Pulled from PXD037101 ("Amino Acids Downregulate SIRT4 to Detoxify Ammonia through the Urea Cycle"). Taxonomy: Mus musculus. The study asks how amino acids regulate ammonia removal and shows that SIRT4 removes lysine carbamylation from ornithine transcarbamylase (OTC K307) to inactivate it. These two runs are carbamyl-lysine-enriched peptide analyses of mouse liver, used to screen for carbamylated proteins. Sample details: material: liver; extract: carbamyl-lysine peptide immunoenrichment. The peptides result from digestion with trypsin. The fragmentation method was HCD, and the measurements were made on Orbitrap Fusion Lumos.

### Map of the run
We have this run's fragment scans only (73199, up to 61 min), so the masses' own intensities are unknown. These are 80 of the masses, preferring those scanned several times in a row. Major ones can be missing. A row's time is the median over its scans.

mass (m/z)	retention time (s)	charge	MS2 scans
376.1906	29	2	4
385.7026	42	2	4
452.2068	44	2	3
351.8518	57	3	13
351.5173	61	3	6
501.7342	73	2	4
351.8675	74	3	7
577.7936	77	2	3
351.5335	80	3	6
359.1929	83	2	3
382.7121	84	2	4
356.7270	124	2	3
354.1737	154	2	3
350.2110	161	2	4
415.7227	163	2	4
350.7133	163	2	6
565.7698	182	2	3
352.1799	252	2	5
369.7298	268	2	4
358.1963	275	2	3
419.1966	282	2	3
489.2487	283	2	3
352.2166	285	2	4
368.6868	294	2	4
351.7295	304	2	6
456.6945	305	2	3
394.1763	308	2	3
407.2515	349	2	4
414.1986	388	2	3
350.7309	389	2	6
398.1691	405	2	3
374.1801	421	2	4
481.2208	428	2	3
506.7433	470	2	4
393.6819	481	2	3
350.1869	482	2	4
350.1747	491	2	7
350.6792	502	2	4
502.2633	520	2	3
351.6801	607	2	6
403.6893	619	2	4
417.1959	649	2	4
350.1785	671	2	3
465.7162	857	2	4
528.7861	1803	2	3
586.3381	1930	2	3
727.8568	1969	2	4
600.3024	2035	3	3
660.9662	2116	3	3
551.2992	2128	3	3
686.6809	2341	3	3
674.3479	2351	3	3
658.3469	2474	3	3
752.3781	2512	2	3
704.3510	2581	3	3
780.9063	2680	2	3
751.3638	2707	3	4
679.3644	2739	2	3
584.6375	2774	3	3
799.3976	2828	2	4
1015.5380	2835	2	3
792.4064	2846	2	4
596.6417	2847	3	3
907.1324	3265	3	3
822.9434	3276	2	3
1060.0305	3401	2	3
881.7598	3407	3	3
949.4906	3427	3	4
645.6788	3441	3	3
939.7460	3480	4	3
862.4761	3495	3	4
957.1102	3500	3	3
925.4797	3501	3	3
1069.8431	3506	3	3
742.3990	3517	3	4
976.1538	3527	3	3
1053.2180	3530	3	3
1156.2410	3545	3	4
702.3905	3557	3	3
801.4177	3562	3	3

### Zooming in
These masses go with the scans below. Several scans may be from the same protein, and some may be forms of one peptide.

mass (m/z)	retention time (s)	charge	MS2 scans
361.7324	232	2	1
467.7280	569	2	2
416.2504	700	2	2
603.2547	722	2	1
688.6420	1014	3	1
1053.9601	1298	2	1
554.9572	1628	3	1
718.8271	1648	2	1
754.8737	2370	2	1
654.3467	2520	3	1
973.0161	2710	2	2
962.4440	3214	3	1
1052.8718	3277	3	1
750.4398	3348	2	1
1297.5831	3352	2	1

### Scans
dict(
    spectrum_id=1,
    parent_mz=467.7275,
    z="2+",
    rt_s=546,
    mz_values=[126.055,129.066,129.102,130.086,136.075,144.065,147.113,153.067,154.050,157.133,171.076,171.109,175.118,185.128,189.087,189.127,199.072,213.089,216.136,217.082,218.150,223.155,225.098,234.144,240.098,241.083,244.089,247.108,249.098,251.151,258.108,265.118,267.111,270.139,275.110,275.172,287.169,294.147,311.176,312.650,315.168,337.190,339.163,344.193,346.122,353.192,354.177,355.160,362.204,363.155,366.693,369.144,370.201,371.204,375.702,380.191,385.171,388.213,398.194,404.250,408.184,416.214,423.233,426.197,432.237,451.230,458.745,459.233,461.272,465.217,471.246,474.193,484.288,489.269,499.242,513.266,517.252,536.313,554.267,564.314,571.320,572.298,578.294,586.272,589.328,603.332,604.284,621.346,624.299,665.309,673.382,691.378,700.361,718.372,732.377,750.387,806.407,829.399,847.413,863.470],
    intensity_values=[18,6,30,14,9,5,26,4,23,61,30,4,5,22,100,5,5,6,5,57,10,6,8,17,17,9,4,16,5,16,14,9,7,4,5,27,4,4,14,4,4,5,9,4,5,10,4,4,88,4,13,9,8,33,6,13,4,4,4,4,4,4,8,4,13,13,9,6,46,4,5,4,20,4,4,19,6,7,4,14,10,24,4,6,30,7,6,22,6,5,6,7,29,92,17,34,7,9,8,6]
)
Fragment assignments: 147.113 y1 +K; 218.150 y2 +A; 275.172 y3 +G; 362.204 y4 +S; 461.272 y5 +V; 589.328 y6 +Q; 718.372 y7 +E; 847.413 y8 +E; 217.082 b2 +SE; 346.122 b3 +E; 129.102 y1-H2O; 130.086 y1-NH3; 344.193 y4-H2O; 571.320 y6-H2O; 572.298 y6-NH3; 700.361 y7-H2O; 829.399 y8-H2O; 199.072 b2-H2O; 189.087 a2; 129.066 int(GA); 240.098 int(EQ-H2O); 258.108 int(EQ); 315.168 int(QVS)
Putative peptide: SEEQVSGAK
Match confidence: 0.99
Source protein: 2-hydroxyacyl-CoA lyase 1 (Hacl1, Q9QXE0)

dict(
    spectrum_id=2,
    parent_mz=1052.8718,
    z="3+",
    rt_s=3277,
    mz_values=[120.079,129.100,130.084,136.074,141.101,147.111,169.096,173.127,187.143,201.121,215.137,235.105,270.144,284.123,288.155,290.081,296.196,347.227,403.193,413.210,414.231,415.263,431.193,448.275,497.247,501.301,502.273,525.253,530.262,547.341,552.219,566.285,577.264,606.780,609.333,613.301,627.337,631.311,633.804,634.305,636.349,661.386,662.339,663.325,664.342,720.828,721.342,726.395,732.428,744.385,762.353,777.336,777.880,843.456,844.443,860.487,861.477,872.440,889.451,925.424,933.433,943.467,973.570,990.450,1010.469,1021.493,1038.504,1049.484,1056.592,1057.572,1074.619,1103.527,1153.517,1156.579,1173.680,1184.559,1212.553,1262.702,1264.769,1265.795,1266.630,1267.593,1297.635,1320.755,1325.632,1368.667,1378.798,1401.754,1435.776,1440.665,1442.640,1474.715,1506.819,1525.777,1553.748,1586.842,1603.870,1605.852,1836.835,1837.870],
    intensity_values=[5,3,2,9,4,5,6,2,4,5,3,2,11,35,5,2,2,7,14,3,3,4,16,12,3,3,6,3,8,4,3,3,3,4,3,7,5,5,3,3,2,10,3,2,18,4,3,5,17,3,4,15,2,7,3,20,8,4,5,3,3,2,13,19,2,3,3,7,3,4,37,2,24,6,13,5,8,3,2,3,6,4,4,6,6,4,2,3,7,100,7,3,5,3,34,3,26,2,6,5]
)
Fragment assignments: 147.111 y1 +K; 347.227 y3 +SI; 448.275 y4 +T; 547.341 y5 +V; 661.386 y6 +N; 732.428 y7 +A; 860.487 y8 +Q; 973.570 y9 +L; 1074.619 y10 +T; 1173.680 y11 +V; 1320.755 y12 +F; 1435.776 y13 +D; 1506.819 y14 +A; 1603.870 y15 +P; 288.155 b3 +SSI; 664.342 b6 +YGR; 889.451 b9 +PGA; 1049.484 b10 +C[Carbamidomethyl]; 525.253 b10++; 1212.553 b11 +Y; 606.780 b11++; 1325.632 b12 +I; 663.325 b12++; 1440.665 b13 +D; 720.828 b13++; 1553.748 b14 +I; 1836.835 b17 +PAD; 130.084 y1-NH3; 843.456 y8-NH3; 1056.592 y10-H2O; 1057.572 y10-NH3; 1586.842 y15-NH3; 270.144 b3-H2O; 872.440 b9-NH3; 636.349 a6; 1021.493 a10; 1184.559 a11; 1297.635 a12; 141.101 int(PA-CO); 169.096 int(PA); 187.143 int(TL-CO); 215.137 int(TL); 284.123 int(PAD); 431.193 int(PADF); 530.262 int(PADFV); 631.311 int(PADFVT); 120.079 imm F; 136.074 imm Y
Putative peptide: SSIYGRPGAC[Carbamidomethyl]YIDIPADFVTLQANVTSIK
Match confidence: 0.99
Source protein: 2-hydroxyacyl-CoA lyase 1 (Hacl1, Q9QXE0)

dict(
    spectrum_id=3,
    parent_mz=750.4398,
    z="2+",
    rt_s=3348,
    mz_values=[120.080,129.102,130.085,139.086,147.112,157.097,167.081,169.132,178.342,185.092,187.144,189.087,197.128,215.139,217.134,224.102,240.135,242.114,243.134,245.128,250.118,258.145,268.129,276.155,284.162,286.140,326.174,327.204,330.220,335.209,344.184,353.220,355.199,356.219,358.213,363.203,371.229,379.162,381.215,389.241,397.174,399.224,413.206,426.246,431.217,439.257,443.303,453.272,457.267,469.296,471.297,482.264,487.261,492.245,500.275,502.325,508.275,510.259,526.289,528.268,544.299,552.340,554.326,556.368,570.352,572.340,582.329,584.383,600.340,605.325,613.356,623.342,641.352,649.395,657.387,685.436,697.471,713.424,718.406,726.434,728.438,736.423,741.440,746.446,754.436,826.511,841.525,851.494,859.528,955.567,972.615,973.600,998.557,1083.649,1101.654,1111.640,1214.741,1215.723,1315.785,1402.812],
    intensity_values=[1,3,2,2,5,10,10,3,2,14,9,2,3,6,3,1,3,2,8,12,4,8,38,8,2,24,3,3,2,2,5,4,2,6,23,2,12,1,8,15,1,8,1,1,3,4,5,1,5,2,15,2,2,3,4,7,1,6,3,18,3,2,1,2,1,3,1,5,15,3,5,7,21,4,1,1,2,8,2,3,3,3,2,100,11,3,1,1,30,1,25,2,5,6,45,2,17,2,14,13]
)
Fragment assignments: 147.112 y1 +K; 276.155 y2 +E; 389.241 y3 +I; 502.325 y4 +I; 649.395 y5 +F; 746.446 y6 +P; 859.528 y7 +I; 972.615 y8 +L; 1101.654 y9 +E; 1214.741 y10 +I; 1315.785 y11 +T; 1402.812 y12 +S; 185.092 b2 +PS; 286.140 b3 +T; 399.224 b4 +I; 528.268 b5 +E; 641.352 b6 +L; 754.436 b7 +I; 851.494 b8 +P; 998.557 b9 +F; 1111.640 b10 +I; 129.102 y1-H2O; 130.085 y1-NH3; 371.229 y3-H2O; 728.438 y6-H2O; 841.525 y7-H2O; 1083.649 y9-H2O; 167.081 b2-H2O; 268.129 b3-H2O; 381.215 b4-H2O; 510.259 b5-H2O; 623.342 b6-H2O; 736.423 b7-H2O; 157.097 a2; 258.145 a3; 500.275 a5; 613.356 a6; 741.440 p-H2O++; 187.144 int(TI-CO); 189.087 int(ST); 197.128 int(TI-H2O); 215.139 int(TI); 217.134 int(PF-CO); 243.134 int(IE); 245.128 int(PF); 326.174 int(TIE-H2O); 344.184 int(TIE); 356.219 int(IEL); 358.213 int(IPF); 431.217 int(STIE); 453.272 int(ELIP); 457.267 int(TIEL); 471.297 int(LIPF); 600.340 int(PFIIE); 120.080 imm F
Putative peptide: PSTIELIPFIIEK
Match confidence: 0.99
Source protein: 2-hydroxyacyl-CoA lyase 1 (Hacl1, Q9QXE0)

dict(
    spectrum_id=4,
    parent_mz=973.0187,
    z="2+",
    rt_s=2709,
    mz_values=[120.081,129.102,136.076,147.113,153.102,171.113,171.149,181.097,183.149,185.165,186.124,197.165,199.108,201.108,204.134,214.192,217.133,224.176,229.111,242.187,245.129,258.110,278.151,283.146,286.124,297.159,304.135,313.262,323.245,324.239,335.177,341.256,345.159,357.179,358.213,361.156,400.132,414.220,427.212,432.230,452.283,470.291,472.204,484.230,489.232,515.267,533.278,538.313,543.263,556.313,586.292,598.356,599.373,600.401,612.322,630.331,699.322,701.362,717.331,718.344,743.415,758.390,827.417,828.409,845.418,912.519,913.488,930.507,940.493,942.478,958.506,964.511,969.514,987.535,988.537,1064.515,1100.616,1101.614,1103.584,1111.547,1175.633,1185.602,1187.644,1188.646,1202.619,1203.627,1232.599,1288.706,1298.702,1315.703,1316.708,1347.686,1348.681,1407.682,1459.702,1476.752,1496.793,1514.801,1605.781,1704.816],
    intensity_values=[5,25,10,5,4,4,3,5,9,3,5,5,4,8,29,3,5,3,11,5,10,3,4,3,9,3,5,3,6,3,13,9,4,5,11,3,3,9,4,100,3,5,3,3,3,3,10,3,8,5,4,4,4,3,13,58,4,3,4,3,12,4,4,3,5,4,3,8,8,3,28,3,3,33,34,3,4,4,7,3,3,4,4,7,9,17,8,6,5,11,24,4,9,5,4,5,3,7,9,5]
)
Fragment assignments: 147.113 y1 +K; 204.134 y2 +G; 335.177 y3 +M; 432.230 y4 +P; 533.278 y5 +T; 630.331 y6 +P; 743.415 y7 +L; 987.535 y9 +PF; 1100.616 y10 +L; 1187.644 y11 +S; 1347.686 y12 +C[Carbamidomethyl]; 242.187 b2 +KL; 341.256 b3 +V; 470.291 b4 +E; 598.356 b5 +Q; 758.390 b6 +C[Carbamidomethyl]; 845.418 b7 +S; 958.506 b8 +L; 1202.619 b10 +PF; 1315.703 b11 +L; 129.102 y1-H2O; 186.124 y2-H2O; 414.220 y4-H2O; 515.267 y5-H2O; 612.322 y6-H2O; 969.514 y9-H2O; 224.176 b2-H2O; 323.245 b3-H2O; 452.283 b4-H2O; 827.417 b7-H2O; 940.493 b8-H2O; 1185.602 b10-NH3; 1298.702 b11-NH3; 1496.793 b13-NH3; 214.192 a2; 313.262 a3; 930.507 a8; 964.511 p-NH3++; 171.113 int(PT-CO); 181.097 int(PT-H2O); 199.108 int(PT); 217.133 int(PF-CO); 245.129 int(PF); 258.110 int(EQ); 286.124 int(PMG); 357.179 int(VEQ); 358.213 int(LPF); 361.156 int(C[Carbamidomethyl]SL); 556.313 int(PFLPT); 120.081 imm F; 988.537 y9 isotope; 1101.614 y10 isotope
Putative peptide: KLVEQC[Carbamidomethyl]SLPFLPTPMGK
Match confidence: 0.99
Source protein: 2-hydroxyacyl-CoA lyase 1 (Hacl1, Q9QXE0)

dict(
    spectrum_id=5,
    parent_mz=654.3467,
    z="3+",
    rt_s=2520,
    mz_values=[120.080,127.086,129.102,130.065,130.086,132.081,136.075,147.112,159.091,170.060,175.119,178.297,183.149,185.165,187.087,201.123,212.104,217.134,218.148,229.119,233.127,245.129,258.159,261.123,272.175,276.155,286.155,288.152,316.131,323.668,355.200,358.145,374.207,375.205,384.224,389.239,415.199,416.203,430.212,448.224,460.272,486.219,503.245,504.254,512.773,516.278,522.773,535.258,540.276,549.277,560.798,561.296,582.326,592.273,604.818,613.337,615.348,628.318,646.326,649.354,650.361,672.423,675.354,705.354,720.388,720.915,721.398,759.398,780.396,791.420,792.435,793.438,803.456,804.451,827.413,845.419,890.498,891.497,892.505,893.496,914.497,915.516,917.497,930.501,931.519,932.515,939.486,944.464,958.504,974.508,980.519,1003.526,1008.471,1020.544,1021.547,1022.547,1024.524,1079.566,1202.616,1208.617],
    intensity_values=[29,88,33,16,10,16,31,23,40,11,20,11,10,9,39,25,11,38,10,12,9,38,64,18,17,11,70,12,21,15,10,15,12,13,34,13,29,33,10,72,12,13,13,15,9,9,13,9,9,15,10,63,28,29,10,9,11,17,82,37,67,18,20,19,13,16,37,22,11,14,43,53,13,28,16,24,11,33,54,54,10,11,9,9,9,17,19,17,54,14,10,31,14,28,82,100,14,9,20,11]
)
Against scan 4, the neutral mass is about 16.00 Da heavier. Recurring here: that scan's b7, b8, b10 and y1. Shifted by that mass: scan 4's y4 to 448.224, y5 to 549.277, y6 to 646.326, y7 to 759.398, y9 to 1003.526.
Fragment assignments: 147.112 y1 +K; 448.224 y4 +PM[Oxidation]G; 549.277 y5 +T; 646.326 y6 +P; 323.668 y6++; 759.398 y7 +L; 1003.526 y9 +PF; 845.419 b7; 958.504 b8 +L; 1202.616 b10 +PF; 129.102 y1-H2O; 130.086 y1-NH3; 384.224 y4-CH4SO; 430.212 y4-H2O; 582.326 y6-CH4SO; 628.318 y6-H2O; 827.413 b7-H2O; 649.354 b11-H2O++; 120.080 imm F
Putative peptide: KLVEQC[Carbamidomethyl]SLPFLPTPM[Oxidation]GK
Match confidence: 0.90
Source protein: 2-hydroxyacyl-CoA lyase 1 (Hacl1, Q9QXE0)

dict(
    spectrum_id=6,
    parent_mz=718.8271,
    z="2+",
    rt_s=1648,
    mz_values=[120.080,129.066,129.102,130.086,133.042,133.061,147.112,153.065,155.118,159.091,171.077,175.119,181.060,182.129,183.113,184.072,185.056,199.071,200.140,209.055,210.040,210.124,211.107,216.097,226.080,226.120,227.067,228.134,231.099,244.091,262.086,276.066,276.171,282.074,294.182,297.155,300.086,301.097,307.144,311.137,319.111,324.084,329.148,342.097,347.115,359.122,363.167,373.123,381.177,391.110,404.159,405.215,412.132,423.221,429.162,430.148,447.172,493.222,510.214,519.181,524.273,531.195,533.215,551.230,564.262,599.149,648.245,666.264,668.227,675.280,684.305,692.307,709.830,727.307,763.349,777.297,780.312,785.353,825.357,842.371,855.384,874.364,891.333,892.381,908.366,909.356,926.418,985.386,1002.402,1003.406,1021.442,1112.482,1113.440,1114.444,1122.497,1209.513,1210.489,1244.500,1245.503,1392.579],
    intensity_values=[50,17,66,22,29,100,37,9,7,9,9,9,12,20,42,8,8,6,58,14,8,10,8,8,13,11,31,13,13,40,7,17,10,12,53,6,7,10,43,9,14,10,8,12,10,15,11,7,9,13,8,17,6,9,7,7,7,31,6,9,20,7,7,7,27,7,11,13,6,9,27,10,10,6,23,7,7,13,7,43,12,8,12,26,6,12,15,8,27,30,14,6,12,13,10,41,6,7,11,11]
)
Fragment assignments: 147.112 y1 +K; 307.144 y2 +C[Carbamidomethyl]; 493.222 y3 +W; 564.262 y4 +A; 692.307 y5 +Q; 763.349 y6 +A; 892.381 y7 +E; 1021.442 y8 +E; 1122.497 y9 +T; 1209.513 y10 +S; 228.134 b2 +QV; 129.102 y1-H2O; 130.086 y1-NH3; 675.280 y5-NH3; 210.124 b2-H2O; 211.107 b2-NH3; 297.155 b3-H2O; 855.384 b8-H2O; 926.418 b9-H2O; 1112.482 b10-H2O; 200.140 a2; 709.830 p-H2O++; 311.137 int(EAQ-H2O); 329.148 int(EAQ); 447.172 int(STEE); 133.042 imm C(cam); 159.091 imm W
Putative peptide: QVSTEEAQAWC[Carbamidomethyl]K
Match confidence: 0.99
Source protein: Ras-related protein Rab-9A (Rab9a, Q9R0M6)
Apparently also in the isolation window: DQDC[Carbamidomethyl]DKFNQC[Carbamidomethyl]GTC[Carbamidomethyl]TEFK [z=3] - 244.091 b2; 294.182 y2; 359.122 b3; 423.221 y3; 524.273 y4; 684.305 y5; 785.353 y6; 842.371 y7; 1002.402 y8; 1244.500 y10

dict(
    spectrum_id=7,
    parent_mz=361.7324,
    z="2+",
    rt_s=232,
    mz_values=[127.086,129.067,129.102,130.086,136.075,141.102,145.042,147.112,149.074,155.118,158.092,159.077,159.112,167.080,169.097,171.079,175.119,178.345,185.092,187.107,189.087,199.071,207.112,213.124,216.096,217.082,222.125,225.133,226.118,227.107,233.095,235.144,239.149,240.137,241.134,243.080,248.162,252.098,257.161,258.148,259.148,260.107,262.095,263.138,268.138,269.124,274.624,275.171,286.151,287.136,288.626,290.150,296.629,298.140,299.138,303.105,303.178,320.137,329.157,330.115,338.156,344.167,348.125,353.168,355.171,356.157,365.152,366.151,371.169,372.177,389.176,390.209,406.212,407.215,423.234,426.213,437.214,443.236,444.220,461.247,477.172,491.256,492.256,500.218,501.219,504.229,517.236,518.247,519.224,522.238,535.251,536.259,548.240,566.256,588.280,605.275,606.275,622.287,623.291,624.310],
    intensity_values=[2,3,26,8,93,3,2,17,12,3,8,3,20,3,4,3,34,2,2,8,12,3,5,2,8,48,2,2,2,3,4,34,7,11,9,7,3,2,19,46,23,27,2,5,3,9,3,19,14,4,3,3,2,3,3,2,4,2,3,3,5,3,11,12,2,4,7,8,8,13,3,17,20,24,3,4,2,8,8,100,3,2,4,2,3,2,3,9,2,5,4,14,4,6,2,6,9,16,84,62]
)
Fragment assignments: nothing assigned
Putative peptide: unidentified

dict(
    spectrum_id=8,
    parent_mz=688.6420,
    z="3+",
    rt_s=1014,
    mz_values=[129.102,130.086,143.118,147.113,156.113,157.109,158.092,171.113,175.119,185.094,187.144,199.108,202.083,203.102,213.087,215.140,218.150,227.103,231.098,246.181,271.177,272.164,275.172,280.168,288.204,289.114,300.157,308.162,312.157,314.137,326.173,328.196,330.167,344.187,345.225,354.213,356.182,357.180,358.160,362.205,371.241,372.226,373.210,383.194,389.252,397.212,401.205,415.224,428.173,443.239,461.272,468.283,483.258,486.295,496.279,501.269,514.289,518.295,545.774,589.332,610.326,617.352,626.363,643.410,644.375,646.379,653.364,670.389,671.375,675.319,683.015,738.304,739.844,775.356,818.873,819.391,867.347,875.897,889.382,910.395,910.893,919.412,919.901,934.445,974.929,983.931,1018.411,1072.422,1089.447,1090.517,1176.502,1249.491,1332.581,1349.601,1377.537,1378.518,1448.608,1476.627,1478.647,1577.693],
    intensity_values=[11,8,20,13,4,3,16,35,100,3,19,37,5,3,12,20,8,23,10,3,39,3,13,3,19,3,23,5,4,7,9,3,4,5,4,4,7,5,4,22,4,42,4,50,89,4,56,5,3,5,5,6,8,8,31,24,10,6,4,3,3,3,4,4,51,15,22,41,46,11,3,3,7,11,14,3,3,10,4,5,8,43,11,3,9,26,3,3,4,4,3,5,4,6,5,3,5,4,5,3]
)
Against scan 1, this peptide measures about 1129.46 Da heavier. The peaks in common include scan 1's y1, y2, y3, y4, y5 and y6.
Fragment assignments: 147.113 y1 +K; 218.150 y2 +A; 275.172 y3 +G; 362.205 y4 +S; 461.272 y5 +V; 589.332 y6 +Q; 934.445 y9 +SEE; 545.774 y10++ +R; 675.319 y13++ +GSD; 1478.647 y14 +E; 739.844 y14++; 775.356 y15++ +A; 818.873 y16++ +S; 875.897 y17++ +N; 919.412 y18++ +S; 983.931 y19++ +E; 227.103 b2 +PE; 314.137 b3 +S; 428.173 b4 +N; 738.304 b14++; 129.102 y1-H2O; 130.086 y1-NH3; 344.187 y4-H2O; 1332.581 y13-NH3; 910.395 y18-H2O++; 910.893 y18-NH3++; 974.929 y19-H2O++; 199.108 a2; 289.114 int(SNS)
Putative peptide: PESNSAEGSDRSEEQVSGAK
Match confidence: 0.99
Source protein: 2-hydroxyacyl-CoA lyase 1 (Hacl1, Q9QXE0)

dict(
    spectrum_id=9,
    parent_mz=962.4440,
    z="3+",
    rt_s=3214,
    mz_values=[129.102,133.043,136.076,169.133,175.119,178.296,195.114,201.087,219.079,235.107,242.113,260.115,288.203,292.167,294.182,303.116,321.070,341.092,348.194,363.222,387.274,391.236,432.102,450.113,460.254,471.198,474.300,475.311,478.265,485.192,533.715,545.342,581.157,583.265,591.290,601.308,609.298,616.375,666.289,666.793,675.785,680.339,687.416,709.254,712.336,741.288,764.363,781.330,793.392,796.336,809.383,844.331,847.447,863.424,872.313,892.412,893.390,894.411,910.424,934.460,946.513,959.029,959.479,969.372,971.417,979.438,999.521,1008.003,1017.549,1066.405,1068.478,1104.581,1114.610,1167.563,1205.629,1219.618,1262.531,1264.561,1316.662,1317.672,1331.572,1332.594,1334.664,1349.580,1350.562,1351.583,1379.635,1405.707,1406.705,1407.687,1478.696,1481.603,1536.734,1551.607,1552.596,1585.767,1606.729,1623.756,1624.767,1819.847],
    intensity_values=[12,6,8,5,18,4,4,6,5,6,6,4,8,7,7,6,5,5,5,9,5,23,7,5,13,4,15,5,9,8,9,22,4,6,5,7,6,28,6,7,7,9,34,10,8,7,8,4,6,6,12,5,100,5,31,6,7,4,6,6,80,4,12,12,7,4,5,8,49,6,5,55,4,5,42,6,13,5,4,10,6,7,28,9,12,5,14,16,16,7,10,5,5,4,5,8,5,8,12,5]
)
Fragment assignments: 175.119 y1 +R; 288.203 y2 +L; 387.274 y3 +V; 474.300 y4 +S; 545.342 y5 +A; 616.375 y6 +A; 687.416 y7 +A; 847.447 y8 +C[Carbamidomethyl]; 946.513 y9 +V; 1017.549 y10 +A; 1104.581 y11 +S; 1205.629 y12 +T; 1334.664 y13 +E; 1405.707 y14 +A; 1536.734 y15 +M; 1623.756 y16 +S; 292.167 b2 +YK; 872.313 b6; 969.372 b7 +P; 485.192 b7++; 1066.405 b8 +P; 533.715 b8++; 1262.531 b10 +PV; 1349.580 b11 +S; 999.521 y10-H2O; 1316.662 y13-H2O; 1317.672 y13-NH3; 1606.729 y16-NH3; 1331.572 b11-H2O; 666.289 b11-H2O++; 195.114 int(PP); 201.087 int(AE); 219.079 int(SM); 294.182 int(PPV); 321.070 int(C[Carbamidomethyl]C[Carbamidomethyl]); 391.236 int(PPPV); 432.102 int(EC[Carbamidomethyl]C[Carbamidomethyl]-H2O); 450.113 int(EC[Carbamidomethyl]C[Carbamidomethyl]); 478.265 int(PPPVS); 133.043 imm C(cam); 136.076 imm Y; 666.793 b11-H2O++ isotope; 1406.705 y14 isotope; 1624.767 y16 isotope
Putative peptide: YKEC[Carbamidomethyl]C[Carbamidomethyl]MPPPVSMAETSAVC[Carbamidomethyl]AAASVLR
Match confidence: 0.99
Source protein: 2-hydroxyacyl-CoA lyase 1 (Hacl1, Q9QXE0)

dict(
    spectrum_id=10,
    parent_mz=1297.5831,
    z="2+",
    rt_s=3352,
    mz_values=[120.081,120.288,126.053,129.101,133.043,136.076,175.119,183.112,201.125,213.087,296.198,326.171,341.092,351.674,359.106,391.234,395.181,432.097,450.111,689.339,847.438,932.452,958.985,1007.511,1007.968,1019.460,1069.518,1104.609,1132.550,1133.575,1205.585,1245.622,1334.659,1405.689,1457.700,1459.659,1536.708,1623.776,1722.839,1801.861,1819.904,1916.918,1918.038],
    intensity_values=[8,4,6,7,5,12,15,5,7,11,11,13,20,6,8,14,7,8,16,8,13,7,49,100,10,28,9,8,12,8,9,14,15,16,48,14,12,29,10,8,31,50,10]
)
Against scan 9, this peptide measures about 291.16 Da lighter. Recurring here: that scan's y1, y8, y13, y14 and y16.
Fragment assignments: 175.119 y1 +R; 847.438 y8; 1334.659 y13; 1405.689 y14 +A; 1623.776 y16 +SM; 1722.839 y17 +V; 1819.904 y18 +P; 958.985 y19++ +P; 1007.511 y20++ +P; 450.111 b3 +EC[Carbamidomethyl]C[Carbamidomethyl]; 1801.861 y18-H2O; 432.097 b3-H2O; 391.234 int(PPPV); 133.043 imm C(cam)
Putative peptide: EC[Carbamidomethyl]C[Carbamidomethyl]MPPPVSMAETSAVC[Carbamidomethyl]AAASVLR
Match confidence: 0.90
Source protein: 2-hydroxyacyl-CoA lyase 1 (Hacl1, Q9QXE0)

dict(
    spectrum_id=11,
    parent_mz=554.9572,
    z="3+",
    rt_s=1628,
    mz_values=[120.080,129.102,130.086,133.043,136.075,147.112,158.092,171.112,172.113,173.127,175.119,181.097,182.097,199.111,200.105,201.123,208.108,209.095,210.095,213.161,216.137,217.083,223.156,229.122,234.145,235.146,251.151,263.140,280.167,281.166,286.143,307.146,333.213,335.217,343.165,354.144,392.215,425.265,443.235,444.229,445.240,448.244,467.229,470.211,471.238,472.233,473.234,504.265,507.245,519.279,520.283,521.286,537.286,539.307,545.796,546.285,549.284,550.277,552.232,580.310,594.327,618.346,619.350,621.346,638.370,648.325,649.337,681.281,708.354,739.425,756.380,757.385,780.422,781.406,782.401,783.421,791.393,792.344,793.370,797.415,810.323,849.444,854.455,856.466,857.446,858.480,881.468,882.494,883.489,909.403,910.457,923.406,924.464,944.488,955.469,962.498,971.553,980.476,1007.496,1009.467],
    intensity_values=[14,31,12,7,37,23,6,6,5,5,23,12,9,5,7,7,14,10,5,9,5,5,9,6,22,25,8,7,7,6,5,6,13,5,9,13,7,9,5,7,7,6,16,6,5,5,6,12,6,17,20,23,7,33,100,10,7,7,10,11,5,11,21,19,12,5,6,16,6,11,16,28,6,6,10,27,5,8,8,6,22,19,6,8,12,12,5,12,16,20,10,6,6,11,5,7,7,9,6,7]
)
Fragment assignments: 175.119 y1 +R; 425.265 y3 +LH; 539.307 y4 +N; 638.370 y5 +V; 739.425 y6 +T; 854.455 y7 +D; 217.083 b2 +SE; 354.144 b3 +H; 467.229 b4 +L; 580.310 b5 +I; 924.464 b8 +QTD; 158.092 y1-NH3; 621.346 y5-NH3; 1007.496 b9-H2O; 549.284 p-NH3+++
Putative peptide: SEHLIQTDTVNLHR
Match confidence: 0.99
Source protein: Ras-related protein Rab-9A (Rab9a, Q9R0M6)

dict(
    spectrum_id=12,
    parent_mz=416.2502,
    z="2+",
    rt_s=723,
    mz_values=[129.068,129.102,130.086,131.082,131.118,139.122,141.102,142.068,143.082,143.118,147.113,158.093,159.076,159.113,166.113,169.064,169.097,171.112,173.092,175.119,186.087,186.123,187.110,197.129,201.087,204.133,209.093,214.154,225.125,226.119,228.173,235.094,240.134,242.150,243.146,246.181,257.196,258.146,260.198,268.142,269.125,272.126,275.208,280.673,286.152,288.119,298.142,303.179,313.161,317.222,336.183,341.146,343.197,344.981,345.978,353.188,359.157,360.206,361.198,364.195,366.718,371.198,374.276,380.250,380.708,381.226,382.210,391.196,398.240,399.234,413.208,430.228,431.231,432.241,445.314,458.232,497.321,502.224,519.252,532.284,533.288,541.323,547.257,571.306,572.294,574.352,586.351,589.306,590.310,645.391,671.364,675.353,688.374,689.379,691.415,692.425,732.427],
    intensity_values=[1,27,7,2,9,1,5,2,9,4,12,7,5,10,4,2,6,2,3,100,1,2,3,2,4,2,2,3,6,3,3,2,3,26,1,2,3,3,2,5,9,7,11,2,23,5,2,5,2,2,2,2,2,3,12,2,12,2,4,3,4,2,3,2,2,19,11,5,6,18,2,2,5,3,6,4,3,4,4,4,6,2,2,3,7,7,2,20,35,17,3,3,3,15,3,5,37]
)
Fragment assignments: 147.113 y1 +K; 275.208 y2 +K; 374.276 y3 +V; 445.314 y4 +A; 574.352 y5 +E; 645.391 y6 +A; 732.427 y7 +S; 366.718 y7++; 187.110 b2 +VS; 258.146 b3 +A; 458.232 b5 +EA; 343.197 b7++ +VK; 129.102 y1-H2O; 130.086 y1-NH3; 257.196 y2-H2O; 169.097 b2-H2O; 240.134 b3-H2O; 159.113 a2; 430.228 a5
Putative peptide: VSAEAVKK
Match confidence: 0.99
Source protein: Protein phosphatase 1A (Ppm1a, P49443)

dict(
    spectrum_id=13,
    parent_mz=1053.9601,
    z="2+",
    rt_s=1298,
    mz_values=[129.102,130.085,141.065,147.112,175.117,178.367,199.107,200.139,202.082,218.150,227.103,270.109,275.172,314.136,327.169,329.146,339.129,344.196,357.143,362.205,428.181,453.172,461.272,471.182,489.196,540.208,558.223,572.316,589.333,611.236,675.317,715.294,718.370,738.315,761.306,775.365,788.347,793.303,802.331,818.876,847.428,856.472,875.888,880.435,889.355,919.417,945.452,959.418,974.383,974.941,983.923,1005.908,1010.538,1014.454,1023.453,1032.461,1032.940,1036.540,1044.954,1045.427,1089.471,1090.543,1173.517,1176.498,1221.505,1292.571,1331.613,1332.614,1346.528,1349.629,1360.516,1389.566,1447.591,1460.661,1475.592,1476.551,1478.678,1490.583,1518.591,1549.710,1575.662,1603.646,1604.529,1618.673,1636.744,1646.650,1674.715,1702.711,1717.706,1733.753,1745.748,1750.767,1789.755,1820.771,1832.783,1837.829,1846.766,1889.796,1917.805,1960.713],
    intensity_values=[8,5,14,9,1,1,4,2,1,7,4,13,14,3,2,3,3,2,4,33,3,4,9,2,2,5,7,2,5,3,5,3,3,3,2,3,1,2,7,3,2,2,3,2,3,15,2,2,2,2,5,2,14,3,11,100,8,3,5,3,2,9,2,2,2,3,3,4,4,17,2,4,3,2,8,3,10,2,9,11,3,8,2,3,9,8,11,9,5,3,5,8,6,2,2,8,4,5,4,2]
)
Relative to scan 8, this peptide measures about 43.00 Da heavier. Recurring here: scan 8's y6, y13++, y14, y15++, y16++, y17++, y18++ and y19++. Moved by the same mass: that scan's b2 to 270.109, b3 to 357.143, b4 to 471.182.
Fragment assignments: 147.112 y1 +K; 218.150 y2 +A; 275.172 y3 +G; 362.205 y4 +S; 461.272 y5 +V; 589.333 y6 +Q; 718.370 y7 +E; 847.428 y8 +E; 1090.543 y10 +RS; 1349.629 y13 +GSD; 675.317 y13++; 1478.678 y14 +E; 1549.710 y15 +A; 775.365 y15++; 1636.744 y16 +S; 818.876 y16++; 1750.767 y17 +N; 875.888 y17++; 1837.829 y18 +S; 919.417 y18++; 983.923 y19++ +E; 141.065 b1 +[Carbamyl]-P; 270.109 b2 +E; 357.143 b3 +S; 471.182 b4 +N; 558.223 b5 +S; 1389.566 b13; 1518.591 b14 +E; 1646.650 b15 +Q; 1745.748 b16 +V; 1832.783 b17 +S; 1889.796 b18 +G; 129.102 y1-H2O; 130.085 y1-NH3; 200.139 y2-H2O; 344.196 y4-H2O; 1331.613 y13-H2O; 1332.614 y13-NH3; 1460.661 y14-H2O; 1733.753 y17-NH3; 1820.771 y18-NH3; 974.941 y19-H2O++; 339.129 b3-H2O; 453.172 b4-H2O; 540.208 b5-H2O; 611.236 b6-H2O; 329.146 a3; 1044.954 p-H2O++; 202.082 int(SN)
Putative peptide: [Carbamyl]-PESNSAEGSDRSEEQVSGAK
Match confidence: 0.70
Source protein: 2-hydroxyacyl-CoA lyase 1 (Hacl1, Q9QXE0), if the peptide is right

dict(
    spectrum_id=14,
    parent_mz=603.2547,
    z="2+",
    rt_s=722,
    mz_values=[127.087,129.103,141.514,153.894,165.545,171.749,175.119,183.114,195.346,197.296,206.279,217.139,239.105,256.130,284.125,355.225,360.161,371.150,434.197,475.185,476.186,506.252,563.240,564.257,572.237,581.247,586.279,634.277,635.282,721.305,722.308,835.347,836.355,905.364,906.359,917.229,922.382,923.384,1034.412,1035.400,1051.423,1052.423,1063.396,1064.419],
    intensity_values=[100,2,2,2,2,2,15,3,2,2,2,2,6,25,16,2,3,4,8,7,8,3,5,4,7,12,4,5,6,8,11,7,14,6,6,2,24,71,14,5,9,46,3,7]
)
Fragment assignments: 175.119 y1 +R; 434.197 y4 +GSD; 563.240 y5 +E; 634.277 y6 +A; 721.305 y7 +S; 835.347 y8 +N; 922.382 y9 +S; 1051.423 y10 +E; 284.125 b2 +[Carbamidomethyl]-PE; 371.150 b3 +S; 572.237 b5 +NS; 905.364 y9-NH3; 1034.412 y10-NH3; 127.087 a1; 256.130 a2
Putative peptide: [Carbamidomethyl]-PESNSAEGSDR
Match confidence: 0.90
Source protein: 2-hydroxyacyl-CoA lyase 1 (Hacl1, Q9QXE0)

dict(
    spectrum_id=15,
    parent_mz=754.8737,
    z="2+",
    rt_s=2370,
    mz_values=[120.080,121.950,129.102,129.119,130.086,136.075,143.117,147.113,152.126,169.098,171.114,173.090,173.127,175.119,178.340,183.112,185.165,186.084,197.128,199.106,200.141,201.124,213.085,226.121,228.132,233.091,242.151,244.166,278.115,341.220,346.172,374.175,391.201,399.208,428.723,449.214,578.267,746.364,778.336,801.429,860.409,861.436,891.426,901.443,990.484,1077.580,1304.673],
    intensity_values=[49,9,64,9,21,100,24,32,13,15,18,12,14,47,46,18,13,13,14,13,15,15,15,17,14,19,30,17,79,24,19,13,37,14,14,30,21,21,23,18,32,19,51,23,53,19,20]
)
Fragment assignments: 147.113 y1 +K; 449.214 y4 +GNM; 578.267 y5 +E; 778.336 y7 +EA; 891.426 y8 +L; 990.484 y9 +V; 278.115 b2 +YN; 391.201 b3 +L; 129.102 y1-H2O; 130.086 y1-NH3; 374.175 b3-NH3; 746.364 p-NH3++; 341.220 int(LQV); 136.075 imm Y
Putative peptide: YNLQVLEAEGNMK
Match confidence: 0.99
Source protein: FAD synthase (Flad1, Q8R123)

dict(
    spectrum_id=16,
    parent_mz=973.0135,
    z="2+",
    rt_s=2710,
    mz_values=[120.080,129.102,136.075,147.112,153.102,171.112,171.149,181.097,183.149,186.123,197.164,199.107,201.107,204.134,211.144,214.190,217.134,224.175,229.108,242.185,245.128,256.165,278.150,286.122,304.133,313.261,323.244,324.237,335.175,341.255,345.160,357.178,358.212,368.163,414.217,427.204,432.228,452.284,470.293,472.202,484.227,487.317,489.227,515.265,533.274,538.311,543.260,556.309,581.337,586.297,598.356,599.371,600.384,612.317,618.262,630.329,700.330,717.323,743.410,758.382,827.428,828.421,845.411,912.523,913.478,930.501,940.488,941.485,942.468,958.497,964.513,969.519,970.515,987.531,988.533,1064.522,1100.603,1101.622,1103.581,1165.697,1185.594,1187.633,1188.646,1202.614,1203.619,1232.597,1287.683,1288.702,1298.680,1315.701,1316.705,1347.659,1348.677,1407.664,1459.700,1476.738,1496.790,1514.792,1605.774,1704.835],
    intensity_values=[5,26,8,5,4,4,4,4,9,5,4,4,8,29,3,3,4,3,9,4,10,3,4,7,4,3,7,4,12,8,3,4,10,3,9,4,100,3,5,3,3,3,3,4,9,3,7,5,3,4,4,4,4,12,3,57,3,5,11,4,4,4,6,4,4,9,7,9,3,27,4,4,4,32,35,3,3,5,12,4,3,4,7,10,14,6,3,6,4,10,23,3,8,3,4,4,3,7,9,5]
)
The same precursor as scan 4 and at about the same time. The peaks in common include that scan's y4, y5, y6, y7, y9, y10, y11 and y12.
Fragment assignments: 147.112 y1 +K; 204.134 y2 +G; 335.175 y3 +M; 432.228 y4 +P; 533.274 y5 +T; 630.329 y6 +P; 743.410 y7 +L; 987.531 y9 +PF; 1100.603 y10 +L; 1187.633 y11 +S; 1347.659 y12 +C[Carbamidomethyl]; 242.185 b2 +KL; 341.255 b3 +V; 470.293 b4 +E; 598.356 b5 +Q; 758.382 b6 +C[Carbamidomethyl]; 845.411 b7 +S; 958.497 b8 +L; 1202.614 b10 +PF; 1315.701 b11 +L; 129.102 y1-H2O; 186.123 y2-H2O; 414.217 y4-H2O; 515.265 y5-H2O; 612.317 y6-H2O; 969.519 y9-H2O; 970.515 y9-NH3; 224.175 b2-H2O; 323.244 b3-H2O; 452.284 b4-H2O; 581.337 b5-NH3; 940.488 b8-H2O; 941.485 b8-NH3; 1185.594 b10-NH3; 1298.680 b11-NH3; 1496.790 b13-NH3; 214.190 a2; 313.261 a3; 930.501 a8; 964.513 p-NH3++; 171.112 int(PT-CO); 181.097 int(PT-H2O); 183.149 int(LP-CO); 199.107 int(PT); 211.144 int(LP); 217.134 int(PF-CO); 245.128 int(PF); 286.122 int(PMG); 357.178 int(VEQ); 358.212 int(LPF); 556.309 int(PFLPT); 120.080 imm F; 988.533 y9 isotope; 1203.619 b10 isotope
Putative peptide: KLVEQC[Carbamidomethyl]SLPFLPTPMGK
Match confidence: 0.99
Source protein: 2-hydroxyacyl-CoA lyase 1 (Hacl1, Q9QXE0)

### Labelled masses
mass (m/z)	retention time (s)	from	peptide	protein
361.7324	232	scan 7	unknown	-
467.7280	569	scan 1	SEEQVSGAK	Hacl1
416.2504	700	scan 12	VSAEAVKK	Ppm1a
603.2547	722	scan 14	[Carbamidomethyl]-PESNSAEGSDR	Hacl1
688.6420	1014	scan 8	PESNSAEGSDRSEEQVSGAK	Hacl1
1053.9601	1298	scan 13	[Carbamyl]-PESNSAEGSDRSEEQVSGAK (uncertain)	Hacl1, if the peptide is right
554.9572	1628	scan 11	SEHLIQTDTVNLHR	Rab9a
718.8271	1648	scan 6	QVSTEEAQAWC[Carbamidomethyl]K	Rab9a
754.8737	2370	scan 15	YNLQVLEAEGNMK	Flad1
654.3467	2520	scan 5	KLVEQC[Carbamidomethyl]SLPFLPTPM[Oxidation]GK	Hacl1
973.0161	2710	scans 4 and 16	KLVEQC[Carbamidomethyl]SLPFLPTPMGK	Hacl1
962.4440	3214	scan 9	YKEC[Carbamidomethyl]C[Carbamidomethyl]MPPPVSMAETSAVC[Carbamidomethyl]AAASVLR	Hacl1
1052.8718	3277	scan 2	SSIYGRPGAC[Carbamidomethyl]YIDIPADFVTLQANVTSIK	Hacl1
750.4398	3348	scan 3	PSTIELIPFIIEK	Hacl1
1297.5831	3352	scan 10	EC[Carbamidomethyl]C[Carbamidomethyl]MPPPVSMAETSAVC[Carbamidomethyl]AAASVLR	Hacl1

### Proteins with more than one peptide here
- Scans 1, 2, 3, 4, 5, 8, 9, 10, 14 and 16: 8 peptides of 2-hydroxyacyl-CoA lyase 1 (Hacl1, Q9QXE0). These scans cover residues 2-21, 144-156, 160-214 and 238-254 of its 581 residues. Scan 13 may belong here too.
- Scans 6 and 11: 2 peptides of Ras-related protein Rab-9A (Rab9a, Q9R0M6). These scans cover residues 132-143 and 179-192 of its 201 residues.